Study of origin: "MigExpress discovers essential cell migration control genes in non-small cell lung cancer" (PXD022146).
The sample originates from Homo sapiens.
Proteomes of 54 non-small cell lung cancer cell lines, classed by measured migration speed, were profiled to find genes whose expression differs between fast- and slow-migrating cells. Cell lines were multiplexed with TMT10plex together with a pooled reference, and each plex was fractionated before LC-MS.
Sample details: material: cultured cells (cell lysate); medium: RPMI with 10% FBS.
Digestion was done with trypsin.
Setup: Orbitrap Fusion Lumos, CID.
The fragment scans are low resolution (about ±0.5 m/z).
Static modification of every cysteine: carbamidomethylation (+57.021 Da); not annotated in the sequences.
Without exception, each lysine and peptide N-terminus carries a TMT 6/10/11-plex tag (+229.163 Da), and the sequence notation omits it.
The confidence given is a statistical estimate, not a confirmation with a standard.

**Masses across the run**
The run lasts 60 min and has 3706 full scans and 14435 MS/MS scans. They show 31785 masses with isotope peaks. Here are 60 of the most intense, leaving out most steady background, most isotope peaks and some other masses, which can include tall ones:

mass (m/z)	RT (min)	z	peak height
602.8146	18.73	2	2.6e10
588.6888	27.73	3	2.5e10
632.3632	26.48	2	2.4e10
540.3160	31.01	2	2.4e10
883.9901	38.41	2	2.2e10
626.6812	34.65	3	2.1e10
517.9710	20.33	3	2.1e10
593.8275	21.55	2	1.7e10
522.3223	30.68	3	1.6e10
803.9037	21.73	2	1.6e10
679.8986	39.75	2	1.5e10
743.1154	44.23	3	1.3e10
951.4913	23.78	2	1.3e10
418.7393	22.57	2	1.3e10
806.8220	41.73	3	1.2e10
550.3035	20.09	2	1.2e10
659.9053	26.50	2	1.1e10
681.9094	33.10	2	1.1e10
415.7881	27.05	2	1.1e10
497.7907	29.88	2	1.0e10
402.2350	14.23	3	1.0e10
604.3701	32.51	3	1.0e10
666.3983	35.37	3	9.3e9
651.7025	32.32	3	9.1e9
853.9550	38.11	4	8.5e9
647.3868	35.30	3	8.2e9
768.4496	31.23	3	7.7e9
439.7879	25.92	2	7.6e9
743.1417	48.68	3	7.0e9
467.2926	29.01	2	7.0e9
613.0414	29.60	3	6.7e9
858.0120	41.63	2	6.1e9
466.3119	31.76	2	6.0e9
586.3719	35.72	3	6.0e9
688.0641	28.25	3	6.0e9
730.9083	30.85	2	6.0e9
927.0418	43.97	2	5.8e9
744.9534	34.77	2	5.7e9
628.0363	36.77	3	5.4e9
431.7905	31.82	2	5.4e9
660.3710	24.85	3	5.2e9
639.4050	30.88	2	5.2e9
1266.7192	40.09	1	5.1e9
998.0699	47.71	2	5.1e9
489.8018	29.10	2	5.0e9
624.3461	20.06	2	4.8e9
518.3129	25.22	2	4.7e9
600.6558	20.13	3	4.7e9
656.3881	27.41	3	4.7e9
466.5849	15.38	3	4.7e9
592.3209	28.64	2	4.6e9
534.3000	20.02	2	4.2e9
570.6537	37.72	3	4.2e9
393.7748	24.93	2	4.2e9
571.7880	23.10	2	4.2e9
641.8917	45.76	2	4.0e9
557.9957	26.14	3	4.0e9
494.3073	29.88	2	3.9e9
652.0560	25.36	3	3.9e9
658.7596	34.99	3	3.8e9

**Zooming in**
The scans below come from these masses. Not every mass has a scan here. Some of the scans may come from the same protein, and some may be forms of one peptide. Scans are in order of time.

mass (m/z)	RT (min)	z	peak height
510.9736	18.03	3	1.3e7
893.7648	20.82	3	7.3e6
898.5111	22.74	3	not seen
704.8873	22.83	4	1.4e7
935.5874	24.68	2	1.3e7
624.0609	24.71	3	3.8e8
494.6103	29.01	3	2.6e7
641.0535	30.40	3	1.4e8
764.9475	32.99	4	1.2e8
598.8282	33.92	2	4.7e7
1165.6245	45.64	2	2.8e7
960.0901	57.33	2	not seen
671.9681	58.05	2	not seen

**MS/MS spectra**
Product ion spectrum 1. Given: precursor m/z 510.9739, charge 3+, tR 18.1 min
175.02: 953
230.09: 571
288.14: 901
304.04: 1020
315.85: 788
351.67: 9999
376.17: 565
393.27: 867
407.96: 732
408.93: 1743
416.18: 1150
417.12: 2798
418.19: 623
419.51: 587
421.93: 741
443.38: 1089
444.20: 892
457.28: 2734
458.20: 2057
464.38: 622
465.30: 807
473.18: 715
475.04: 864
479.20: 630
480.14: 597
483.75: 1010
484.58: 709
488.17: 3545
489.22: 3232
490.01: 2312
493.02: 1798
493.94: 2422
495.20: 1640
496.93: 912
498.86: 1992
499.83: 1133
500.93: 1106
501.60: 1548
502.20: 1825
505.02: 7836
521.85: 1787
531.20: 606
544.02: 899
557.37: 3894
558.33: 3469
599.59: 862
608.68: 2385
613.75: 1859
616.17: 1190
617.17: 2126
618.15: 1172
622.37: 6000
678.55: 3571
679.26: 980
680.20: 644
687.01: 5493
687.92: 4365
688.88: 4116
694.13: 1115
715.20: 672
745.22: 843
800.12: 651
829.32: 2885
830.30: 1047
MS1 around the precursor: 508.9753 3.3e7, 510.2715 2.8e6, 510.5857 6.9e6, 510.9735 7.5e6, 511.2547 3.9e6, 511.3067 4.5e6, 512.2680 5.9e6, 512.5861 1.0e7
Likeliest peptide: KDNVAEQLR (confidence 99%)
From: Prostaglandin reductase 2 (PTGR2, Q8N8N7)
Assignments:
175.02: y(1)
288.14: y(2)
351.67: b(2)(2+)
408.93: b(3)(2+)
416.18: y(3)
493.94: b(5)(2+)
505.02: precursor-H2O(3+)
616.17: y(5)
622.37: b(7)(2+)
679.26: b(8)(2+)
829.32: y(7)
830.30: y(7)+i

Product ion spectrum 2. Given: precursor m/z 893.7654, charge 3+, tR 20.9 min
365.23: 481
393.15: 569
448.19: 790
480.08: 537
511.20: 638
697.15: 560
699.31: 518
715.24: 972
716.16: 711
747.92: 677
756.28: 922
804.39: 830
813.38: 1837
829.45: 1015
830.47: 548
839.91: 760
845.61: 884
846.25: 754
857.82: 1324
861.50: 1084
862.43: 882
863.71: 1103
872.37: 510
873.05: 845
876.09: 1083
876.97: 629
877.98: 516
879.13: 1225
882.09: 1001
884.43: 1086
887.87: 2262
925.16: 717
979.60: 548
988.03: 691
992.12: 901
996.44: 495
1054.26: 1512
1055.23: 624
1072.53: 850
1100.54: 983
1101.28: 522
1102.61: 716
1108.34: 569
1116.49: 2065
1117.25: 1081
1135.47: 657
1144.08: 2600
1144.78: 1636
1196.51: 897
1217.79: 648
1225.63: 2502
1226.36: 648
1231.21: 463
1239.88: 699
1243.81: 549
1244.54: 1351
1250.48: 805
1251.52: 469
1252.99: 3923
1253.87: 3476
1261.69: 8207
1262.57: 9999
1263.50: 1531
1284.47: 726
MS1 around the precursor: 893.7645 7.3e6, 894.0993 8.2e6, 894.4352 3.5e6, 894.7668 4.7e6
Likeliest peptide: YSGCGGNENNFTSKQECLR (confidence 99%)
From: Tissue factor pathway inhibitor (TFPI, P10646)
Assignments:
365.23: a(1)
393.15: b(1)
448.19: y(3)
480.08: b(2)
697.15: b(4)
699.31: y(9)(2+)
715.24: b(11)(2+) or y(16)(3+)
756.28: y(10)(2+)
804.39: y(11)-H2O(2+)
813.38: y(11)(2+)
887.87: precursor-H2O(3+)
988.03: b(14)(2+)
992.12: y(15)(2+)
1054.26: b(8)
1055.23: b(8)+i
1100.54: y(17)(2+)
1116.49: b(16)(2+)
1144.08: y(18)(2+)
1196.51: b(17)(2+)
1244.54: b(18)-NH3(2+) or b(18)-H2O(2+)
1250.48: y(8)
1251.52: y(8)+i
1252.99: b(18)(2+)

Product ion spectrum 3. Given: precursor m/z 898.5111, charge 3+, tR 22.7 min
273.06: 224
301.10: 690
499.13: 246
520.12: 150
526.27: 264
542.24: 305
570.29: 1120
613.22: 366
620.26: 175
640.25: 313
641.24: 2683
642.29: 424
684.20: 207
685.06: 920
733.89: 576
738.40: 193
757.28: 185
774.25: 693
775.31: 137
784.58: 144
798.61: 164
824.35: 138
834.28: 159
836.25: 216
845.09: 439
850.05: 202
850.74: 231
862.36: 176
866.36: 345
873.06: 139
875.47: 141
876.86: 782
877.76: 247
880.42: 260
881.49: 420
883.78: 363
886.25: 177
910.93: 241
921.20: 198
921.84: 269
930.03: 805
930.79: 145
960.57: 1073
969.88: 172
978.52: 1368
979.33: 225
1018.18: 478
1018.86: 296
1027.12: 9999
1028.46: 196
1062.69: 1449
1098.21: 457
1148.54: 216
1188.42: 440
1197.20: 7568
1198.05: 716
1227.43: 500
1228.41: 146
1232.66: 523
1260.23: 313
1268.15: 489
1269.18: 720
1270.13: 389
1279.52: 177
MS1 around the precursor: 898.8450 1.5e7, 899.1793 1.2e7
Likeliest peptide: APTAAPPPPPPSRPSVAVPPPPPNR (confidence 99%)
From: Actin nucleation-promoting factor WASL (WASL, O00401)
Assignments:
273.06: a(1)
301.10: b(1)
499.13: b(3)
542.24: a(4)
570.29: b(4)
641.24: b(5)
642.29: b(5)+i
685.06: y(20)(3+)
733.89: b(13)(2+)
774.25: y(7)
775.31: y(7)+i
881.49: y(17)(2+)
910.93: b(17)(2+)
930.03: y(18)(2+)
960.57: b(18)(2+)
978.52: y(19)(2+)
1027.12: y(20)(2+)
1062.69: y(21)(2+)
1098.21: y(22)(2+)
1148.54: y(23)(2+)
1197.20: y(24)(2+)
1227.43: y(12)
1228.41: y(12)+i
1260.23: b(24)(2+)

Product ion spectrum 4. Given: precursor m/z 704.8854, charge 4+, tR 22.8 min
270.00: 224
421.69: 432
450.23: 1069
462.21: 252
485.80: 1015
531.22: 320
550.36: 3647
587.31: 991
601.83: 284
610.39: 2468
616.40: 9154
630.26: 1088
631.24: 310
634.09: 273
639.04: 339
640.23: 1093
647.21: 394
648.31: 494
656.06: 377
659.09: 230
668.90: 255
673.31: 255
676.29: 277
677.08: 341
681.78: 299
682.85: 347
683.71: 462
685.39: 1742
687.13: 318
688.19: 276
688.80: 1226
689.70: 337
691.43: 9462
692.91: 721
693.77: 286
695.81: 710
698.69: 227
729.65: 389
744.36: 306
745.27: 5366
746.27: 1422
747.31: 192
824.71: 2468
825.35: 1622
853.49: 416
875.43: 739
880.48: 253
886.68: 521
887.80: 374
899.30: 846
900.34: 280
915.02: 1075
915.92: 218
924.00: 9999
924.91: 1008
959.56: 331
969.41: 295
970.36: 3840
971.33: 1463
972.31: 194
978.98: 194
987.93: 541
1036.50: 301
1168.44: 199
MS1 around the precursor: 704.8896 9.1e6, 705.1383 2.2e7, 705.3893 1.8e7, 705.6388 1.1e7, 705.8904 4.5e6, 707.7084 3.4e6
Likeliest peptide: MVAVDPGAPTPEEHAQGAVTKPR (confidence 90%)
From: Inositol-trisphosphate 3-kinase C (ITPKC, Q96DU7)
Assignments:
450.23: b(7)(2+)
485.80: b(8)(2+)
531.22: b(3)
550.36: y(13)(3+)
610.39: y(15)-H2O(3+)
616.40: y(15)(3+)
630.26: b(4)
631.24: b(4)+i
640.23: y(16)(3+)
685.39: y(18)-H2O(3+)
688.80: b(12)-H2O(2+)
691.43: y(18)(3+)
745.27: b(5)
746.27: b(5)+i
824.71: y(13)(2+)
875.43: y(14)(2+)
899.30: b(7)
915.02: y(15)-H2O(2+)
924.00: y(15)(2+)
970.36: b(8)
971.33: b(8)+i
987.93: y(17)(2+)
1036.50: y(18)(2+)
1168.44: b(10)

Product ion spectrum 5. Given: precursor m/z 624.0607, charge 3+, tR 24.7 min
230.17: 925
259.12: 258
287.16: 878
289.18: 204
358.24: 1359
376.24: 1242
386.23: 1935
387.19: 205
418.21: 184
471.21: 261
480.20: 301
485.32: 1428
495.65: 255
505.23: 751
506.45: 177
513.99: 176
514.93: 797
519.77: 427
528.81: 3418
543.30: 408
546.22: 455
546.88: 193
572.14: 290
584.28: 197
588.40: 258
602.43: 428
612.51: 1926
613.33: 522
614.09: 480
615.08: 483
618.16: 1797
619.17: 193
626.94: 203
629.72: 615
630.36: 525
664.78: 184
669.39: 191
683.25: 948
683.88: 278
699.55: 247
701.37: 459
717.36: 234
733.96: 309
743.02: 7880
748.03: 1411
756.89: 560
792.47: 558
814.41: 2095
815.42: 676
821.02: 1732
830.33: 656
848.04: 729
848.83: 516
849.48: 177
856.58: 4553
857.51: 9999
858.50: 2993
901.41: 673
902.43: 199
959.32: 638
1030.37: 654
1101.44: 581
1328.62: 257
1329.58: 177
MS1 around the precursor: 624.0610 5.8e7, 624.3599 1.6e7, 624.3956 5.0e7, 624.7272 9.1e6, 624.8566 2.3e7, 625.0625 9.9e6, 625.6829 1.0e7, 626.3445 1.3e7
Likeliest peptide: GVPEKSPVLEK (confidence 99%)
From: Ladinin-1 (LAD1, O00515)
Assignments:
259.12: a(1)
287.16: b(1)
358.24: a(2) or y(1)-H2O
376.24: y(1)
386.23: b(2)
387.19: b(2)+i
485.32: b(5)(2+)
505.23: y(2)
519.77: b(6)-H2O(2+)
528.81: b(6)(2+)
626.94: b(8)(2+)
630.36: y(7)(2+)
683.25: b(9)(2+)
717.36: y(4)
733.96: y(9)-H2O(2+)
743.02: y(9)(2+)
748.03: b(10)(2+)
792.47: y(10)(2+)
814.41: y(5)
815.42: y(5)+i
901.41: y(6)
902.43: y(6)+i

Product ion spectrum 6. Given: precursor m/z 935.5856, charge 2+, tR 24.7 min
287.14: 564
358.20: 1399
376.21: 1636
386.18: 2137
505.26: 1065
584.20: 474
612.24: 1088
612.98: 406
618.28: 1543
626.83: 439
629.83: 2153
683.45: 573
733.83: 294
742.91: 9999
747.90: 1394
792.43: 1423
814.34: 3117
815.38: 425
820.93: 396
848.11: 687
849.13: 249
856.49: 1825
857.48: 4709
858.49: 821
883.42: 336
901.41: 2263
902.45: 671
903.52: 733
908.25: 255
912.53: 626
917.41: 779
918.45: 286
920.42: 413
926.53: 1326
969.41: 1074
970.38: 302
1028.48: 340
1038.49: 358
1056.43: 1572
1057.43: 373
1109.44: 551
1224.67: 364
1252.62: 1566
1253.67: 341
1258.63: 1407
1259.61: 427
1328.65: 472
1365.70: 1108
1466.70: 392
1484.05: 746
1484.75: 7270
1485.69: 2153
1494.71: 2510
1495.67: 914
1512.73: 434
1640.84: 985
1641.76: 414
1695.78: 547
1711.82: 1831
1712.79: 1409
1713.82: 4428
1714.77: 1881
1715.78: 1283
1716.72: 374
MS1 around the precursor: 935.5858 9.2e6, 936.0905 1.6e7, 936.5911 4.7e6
Same neutral mass as scan 5, in a different charge state and at about the same time. Recurring here: that scan's b(8)(2+), b(10)(2+), y(1), y(2), y(5), y(6), y(9)(2+) and y(10)(2+).
Likeliest peptide: GVPEKSPVLEK (confidence 99%)
From: Ladinin-1 (LAD1, O00515)
Assignments:
287.14: b(1)
358.20: a(2) or y(1)-H2O
376.21: y(1)
386.18: b(2)
505.26: y(2)
584.20: a(4)
612.24: b(4)
618.28: y(3)
626.83: b(8)(2+)
629.83: y(7)(2+)
733.83: y(9)-H2O(2+)
742.91: y(9)(2+)
747.90: b(10)(2+)
792.43: y(10)(2+)
814.34: y(5)
815.38: y(5)+i
883.42: y(6)-H2O
901.41: y(6)
902.45: y(6)+i
926.53: precursor-H2O(2+)
969.41: b(5)
970.38: b(5)+i
1028.48: a(6)
1038.49: b(6)-H2O
1056.43: b(6)
1057.43: b(6)+i
1224.67: a(8)
1252.62: b(8)
1253.67: b(8)+i
1258.63: y(7)
1259.61: y(7)+i
1365.70: b(9)
1484.75: y(9)
1485.69: y(9)+i
1494.71: b(10)
1495.67: b(10)+i

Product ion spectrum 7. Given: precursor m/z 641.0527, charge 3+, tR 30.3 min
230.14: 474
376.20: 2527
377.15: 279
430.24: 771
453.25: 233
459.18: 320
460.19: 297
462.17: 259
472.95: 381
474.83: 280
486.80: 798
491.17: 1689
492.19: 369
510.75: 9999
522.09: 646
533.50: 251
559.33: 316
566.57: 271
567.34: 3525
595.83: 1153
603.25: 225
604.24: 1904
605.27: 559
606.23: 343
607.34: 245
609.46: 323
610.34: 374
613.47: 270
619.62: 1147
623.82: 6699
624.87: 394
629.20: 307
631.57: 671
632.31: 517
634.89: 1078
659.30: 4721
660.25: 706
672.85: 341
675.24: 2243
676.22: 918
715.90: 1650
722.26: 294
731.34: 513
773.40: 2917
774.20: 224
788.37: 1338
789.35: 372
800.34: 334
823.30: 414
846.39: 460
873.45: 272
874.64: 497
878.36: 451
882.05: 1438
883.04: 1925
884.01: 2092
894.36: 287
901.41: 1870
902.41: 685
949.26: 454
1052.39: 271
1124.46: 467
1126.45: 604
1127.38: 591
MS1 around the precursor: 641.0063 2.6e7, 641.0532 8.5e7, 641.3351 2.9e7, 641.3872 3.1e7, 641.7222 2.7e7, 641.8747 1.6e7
Likeliest peptide: SKACDILAIDK (confidence 99%)
From: DNA fragmentation factor subunit alpha (DFFA, O00273)
Assignments:
376.20: y(1)
377.15: y(1)+i
491.17: y(2)
492.19: y(2)+i
510.75: b(5)(2+)
567.34: b(6)(2+)
604.24: y(3)
605.27: y(3)+i
623.82: b(7)(2+)
634.89: precursor-H2O(3+)
659.30: b(8)(2+)
675.24: y(4)
676.22: y(4)+i
715.90: b(9)(2+)
773.40: b(10)(2+)
788.37: y(5)
789.35: y(5)+i
901.41: y(6)
902.41: y(6)+i

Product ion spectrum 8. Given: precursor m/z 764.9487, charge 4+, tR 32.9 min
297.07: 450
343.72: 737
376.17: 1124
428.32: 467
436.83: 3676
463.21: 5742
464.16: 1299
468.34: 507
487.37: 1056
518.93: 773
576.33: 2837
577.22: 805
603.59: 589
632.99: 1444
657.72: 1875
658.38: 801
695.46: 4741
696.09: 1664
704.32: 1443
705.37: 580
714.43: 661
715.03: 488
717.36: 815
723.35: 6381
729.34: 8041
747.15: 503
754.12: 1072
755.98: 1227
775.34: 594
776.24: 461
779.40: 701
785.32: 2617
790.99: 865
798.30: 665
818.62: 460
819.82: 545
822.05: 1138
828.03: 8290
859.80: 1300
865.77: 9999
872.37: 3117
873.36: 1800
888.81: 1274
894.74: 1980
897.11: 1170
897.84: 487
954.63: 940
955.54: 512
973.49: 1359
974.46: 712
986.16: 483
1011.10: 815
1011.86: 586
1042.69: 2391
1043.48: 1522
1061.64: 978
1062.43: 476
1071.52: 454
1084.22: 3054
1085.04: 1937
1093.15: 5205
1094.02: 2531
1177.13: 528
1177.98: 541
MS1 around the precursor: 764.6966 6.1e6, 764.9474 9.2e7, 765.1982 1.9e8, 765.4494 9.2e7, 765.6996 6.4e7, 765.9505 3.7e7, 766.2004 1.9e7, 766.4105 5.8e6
Likeliest peptide: QLEVVHTLDGKEYITPAQISK (confidence 99%)
From: E3 UFM1-protein ligase 1 (UFL1, O94874)
Assignments:
376.17: y(1)
436.83: y(6)(2+)
463.21: y(2)
464.16: y(2)+i
468.34: b(6)(2+)
487.37: y(7)(2+)
518.93: b(7)(2+)
576.33: y(3)
577.22: y(3)+i
632.99: b(9)(2+)
657.72: b(13)(3+)
695.46: b(14)(3+)
704.32: y(4)
705.37: y(4)+i
729.34: b(15)(3+)
775.34: y(5)
785.32: b(17)(3+)
798.30: b(5)
828.03: b(18)(3+)
865.77: b(19)(3+)
872.37: y(6)
873.36: y(6)+i
897.11: y(12)(2+)
954.63: y(13)(2+)
973.49: y(7)
974.46: y(7)+i
986.16: b(13)(2+)
1011.10: y(14)(2+)
1042.69: b(14)(2+)
1061.64: y(15)(2+)
1084.22: b(15)-H2O(2+)
1093.15: b(15)(2+)
1177.13: b(17)(2+)

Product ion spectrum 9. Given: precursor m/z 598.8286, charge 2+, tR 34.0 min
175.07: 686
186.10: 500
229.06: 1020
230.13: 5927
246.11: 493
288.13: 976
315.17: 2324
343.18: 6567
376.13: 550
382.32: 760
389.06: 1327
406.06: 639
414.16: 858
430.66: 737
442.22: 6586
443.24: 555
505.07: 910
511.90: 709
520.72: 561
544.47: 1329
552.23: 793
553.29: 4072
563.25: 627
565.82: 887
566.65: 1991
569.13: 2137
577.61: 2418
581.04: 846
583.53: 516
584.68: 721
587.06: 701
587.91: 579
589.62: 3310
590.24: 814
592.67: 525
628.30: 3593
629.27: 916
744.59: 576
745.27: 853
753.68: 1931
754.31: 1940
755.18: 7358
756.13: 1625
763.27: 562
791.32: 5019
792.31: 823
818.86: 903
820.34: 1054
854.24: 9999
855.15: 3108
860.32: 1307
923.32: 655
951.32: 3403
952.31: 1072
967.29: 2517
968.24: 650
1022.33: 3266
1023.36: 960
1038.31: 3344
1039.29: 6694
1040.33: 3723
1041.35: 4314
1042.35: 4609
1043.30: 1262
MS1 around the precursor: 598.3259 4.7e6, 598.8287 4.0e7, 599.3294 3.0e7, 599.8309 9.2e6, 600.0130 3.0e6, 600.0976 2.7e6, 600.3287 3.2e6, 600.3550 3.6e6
Likeliest peptide: LVWYCAR (confidence 99%)
From: Integrator complex subunit 12 (INTS12, Q96CB8)
Assignments:
175.07: y(1)
229.06: y(2)-NH3
246.11: y(2)
315.17: a(1)
343.18: b(1)
389.06: y(3)-NH3
406.06: y(3)
414.16: a(2)
442.22: b(2)
443.24: b(2)+i
552.23: y(4)-NH3
569.13: y(4)
589.62: precursor-H2O(2+)
628.30: b(3)
629.27: b(3)+i
755.18: y(5)
756.13: y(5)+i
763.27: a(4)
791.32: b(4)
792.31: b(4)+i
854.24: y(6)
855.15: y(6)+i
923.32: a(5)
951.32: b(5)
952.31: b(5)+i
1022.33: b(6)
1023.36: b(6)+i

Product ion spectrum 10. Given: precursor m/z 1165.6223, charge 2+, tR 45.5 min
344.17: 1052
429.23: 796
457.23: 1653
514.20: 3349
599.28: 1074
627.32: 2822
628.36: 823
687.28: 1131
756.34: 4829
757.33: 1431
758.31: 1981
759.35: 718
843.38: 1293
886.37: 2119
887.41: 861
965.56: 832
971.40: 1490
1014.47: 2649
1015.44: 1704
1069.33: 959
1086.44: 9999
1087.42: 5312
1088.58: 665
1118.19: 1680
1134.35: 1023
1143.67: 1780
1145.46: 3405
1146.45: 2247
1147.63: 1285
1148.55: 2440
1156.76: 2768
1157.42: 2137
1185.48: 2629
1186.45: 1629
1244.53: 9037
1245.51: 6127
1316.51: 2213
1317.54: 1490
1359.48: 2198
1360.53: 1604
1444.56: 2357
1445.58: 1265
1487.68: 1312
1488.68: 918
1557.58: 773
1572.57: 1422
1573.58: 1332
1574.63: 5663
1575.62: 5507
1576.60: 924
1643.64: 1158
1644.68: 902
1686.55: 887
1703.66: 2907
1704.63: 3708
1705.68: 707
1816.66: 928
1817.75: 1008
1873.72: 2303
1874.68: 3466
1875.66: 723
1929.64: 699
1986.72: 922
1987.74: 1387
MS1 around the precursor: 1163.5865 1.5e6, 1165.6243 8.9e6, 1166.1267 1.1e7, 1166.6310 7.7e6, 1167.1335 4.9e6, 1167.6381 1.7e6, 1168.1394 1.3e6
Likeliest peptide: NLGIESQDVMQQATNAILR (confidence 99%)
From: Probable ATP-dependent RNA helicase DDX46 (DDX46, Q7L014)
Assignments:
344.17: b(1)
429.23: a(2)
457.23: b(2)
514.20: b(3)
599.28: a(4)
627.32: b(4)
628.36: b(4)+i
687.28: y(6)
756.34: b(5)
757.33: b(5)+i
758.31: y(7)
759.35: y(7)+i
843.38: b(6)
886.37: y(8)
887.41: y(8)+i
971.40: b(7)
1014.47: y(9)
1015.44: y(9)+i
1069.33: b(8)-NH3
1086.44: b(8)
1087.42: b(8)+i
1145.46: y(10)
1146.45: y(10)+i
1156.76: precursor-H2O(2+)
1185.48: b(9)
1186.45: b(9)+i
1244.53: y(11)
1245.51: y(11)+i
1316.51: b(10)
1317.54: b(10)+i
1359.48: y(12)
1360.53: y(12)+i
1444.56: b(11)
1445.58: b(11)+i
1487.68: y(13)
1488.68: y(13)+i
1557.58: y(14)-NH3
1572.57: b(12)
1573.58: b(12)+i
1574.63: y(14)
1575.62: y(14)+i
1643.64: b(13)
1644.68: b(13)+i
1703.66: y(15)
1704.63: y(15)+i
1816.66: y(16)
1817.75: y(16)+i
1873.72: y(17)
1929.64: b(16)

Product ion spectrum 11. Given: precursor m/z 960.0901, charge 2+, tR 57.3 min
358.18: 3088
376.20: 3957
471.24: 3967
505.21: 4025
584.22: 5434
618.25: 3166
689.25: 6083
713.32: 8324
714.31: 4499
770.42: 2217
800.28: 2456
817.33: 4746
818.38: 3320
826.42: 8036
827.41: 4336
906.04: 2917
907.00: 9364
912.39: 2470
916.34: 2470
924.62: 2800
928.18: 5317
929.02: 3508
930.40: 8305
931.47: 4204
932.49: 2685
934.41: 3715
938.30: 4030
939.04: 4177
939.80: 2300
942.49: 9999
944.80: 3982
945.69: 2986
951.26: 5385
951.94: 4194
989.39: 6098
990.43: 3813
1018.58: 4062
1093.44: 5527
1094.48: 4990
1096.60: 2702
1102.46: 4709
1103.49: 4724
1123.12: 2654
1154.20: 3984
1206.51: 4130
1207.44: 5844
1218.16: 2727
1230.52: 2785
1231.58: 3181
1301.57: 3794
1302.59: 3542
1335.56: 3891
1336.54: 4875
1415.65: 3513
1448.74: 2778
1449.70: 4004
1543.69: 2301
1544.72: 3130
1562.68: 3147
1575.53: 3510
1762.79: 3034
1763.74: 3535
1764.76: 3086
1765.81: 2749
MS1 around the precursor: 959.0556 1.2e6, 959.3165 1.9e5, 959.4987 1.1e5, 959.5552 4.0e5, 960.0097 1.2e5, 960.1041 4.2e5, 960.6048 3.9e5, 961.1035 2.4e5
Likeliest peptide: QLLQ[+0.9840]LYLQALEK (confidence 99%)
From: DNA fragmentation factor subunit alpha (DFFA, O00273)
Assignments:
358.18: b(1) or y(1)-H2O
376.20: y(1)
471.24: b(2)
505.21: y(2)
584.22: b(3)
618.25: y(3)
689.25: y(4)
713.32: b(4)
714.31: b(4)+i
800.28: y(5)-NH3
817.33: y(5)
826.42: b(5)
827.41: b(5)+i
912.39: y(6)-H2O
930.40: y(6)
931.47: y(6)+i
951.26: precursor-H2O(2+)
989.39: b(6)
990.43: b(6)+i
1093.44: y(7)
1102.46: b(7)
1206.51: y(8)
1230.52: b(8)
1301.57: b(9)
1302.59: b(9)+i
1335.56: y(9)
1448.74: y(10)
1543.69: b(11)

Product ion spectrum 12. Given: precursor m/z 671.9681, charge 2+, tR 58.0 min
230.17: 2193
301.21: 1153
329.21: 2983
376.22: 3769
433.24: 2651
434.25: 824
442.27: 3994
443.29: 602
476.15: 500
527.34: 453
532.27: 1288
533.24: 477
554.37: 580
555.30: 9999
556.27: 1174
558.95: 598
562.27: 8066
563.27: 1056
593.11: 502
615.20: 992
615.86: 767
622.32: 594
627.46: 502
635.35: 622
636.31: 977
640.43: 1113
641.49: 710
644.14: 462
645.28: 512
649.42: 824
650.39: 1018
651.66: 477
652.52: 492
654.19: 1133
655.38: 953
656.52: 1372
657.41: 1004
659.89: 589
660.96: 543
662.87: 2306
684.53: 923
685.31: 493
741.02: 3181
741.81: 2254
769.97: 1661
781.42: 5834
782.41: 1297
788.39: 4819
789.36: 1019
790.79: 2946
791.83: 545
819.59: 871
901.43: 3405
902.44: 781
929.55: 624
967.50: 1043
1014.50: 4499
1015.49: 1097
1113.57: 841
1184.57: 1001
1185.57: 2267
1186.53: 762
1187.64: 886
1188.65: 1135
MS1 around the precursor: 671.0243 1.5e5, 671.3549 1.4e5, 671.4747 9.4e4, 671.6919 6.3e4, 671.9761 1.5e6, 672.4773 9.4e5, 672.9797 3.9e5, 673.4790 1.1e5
Likeliest peptide: VLLLLWK (confidence 95%)
From: Striatin-interacting protein 1 (STRIP1, Q5VSL9) (or a close relative)
Assignments:
301.21: a(1)
329.21: b(1)
376.22: y(1)
442.27: b(2)
443.29: b(2)+i
527.34: a(3)
555.30: b(3)
556.27: b(3)+i
562.27: y(2)
563.27: y(2)+i
640.43: a(4)
650.39: b(4)-H2O
662.87: precursor-H2O(2+)
781.42: b(5)
782.41: b(5)+i
788.39: y(4)
789.36: y(4)+i
901.43: y(5)
902.44: y(5)+i
967.50: b(6)
1014.50: y(6)
1015.49: y(6)+i

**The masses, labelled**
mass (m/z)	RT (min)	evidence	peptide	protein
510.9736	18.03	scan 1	KDNVAEQLR	PTGR2
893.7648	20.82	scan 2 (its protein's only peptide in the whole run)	YSGCGGNENNFTSKQECLR	TFPI (rests on one peptide)
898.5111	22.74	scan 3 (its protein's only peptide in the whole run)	APTAAPPPPPPSRPSVAVPPPPPNR	WASL (rests on one peptide)
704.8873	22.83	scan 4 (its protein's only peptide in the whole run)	MVAVDPGAPTPEEHAQGAVTKPR	ITPKC (rests on one peptide)
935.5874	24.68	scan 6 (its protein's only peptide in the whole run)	GVPEKSPVLEK	LAD1 (rests on one peptide)
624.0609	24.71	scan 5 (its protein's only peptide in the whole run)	GVPEKSPVLEK	LAD1 (rests on one peptide)
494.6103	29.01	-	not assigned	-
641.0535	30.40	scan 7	SKACDILAIDK	DFFA
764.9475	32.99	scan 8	QLEVVHTLDGKEYITPAQISK	UFL1
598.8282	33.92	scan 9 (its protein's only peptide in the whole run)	LVWYCAR	INTS12 (rests on one peptide)
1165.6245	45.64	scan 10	NLGIESQDVMQQATNAILR	DDX46
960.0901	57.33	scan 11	QLLQ[+0.9840]LYLQALEK	DFFA
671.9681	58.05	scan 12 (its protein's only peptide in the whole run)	VLLLLWK	STRIP1 (or a close relative) (rests on one peptide)

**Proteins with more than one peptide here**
- Scans 7 and 11: 2 peptides of DNA fragmentation factor subunit alpha (DFFA, O00273). These scans cover residues 44-54 and 190-201 of its 331 residues.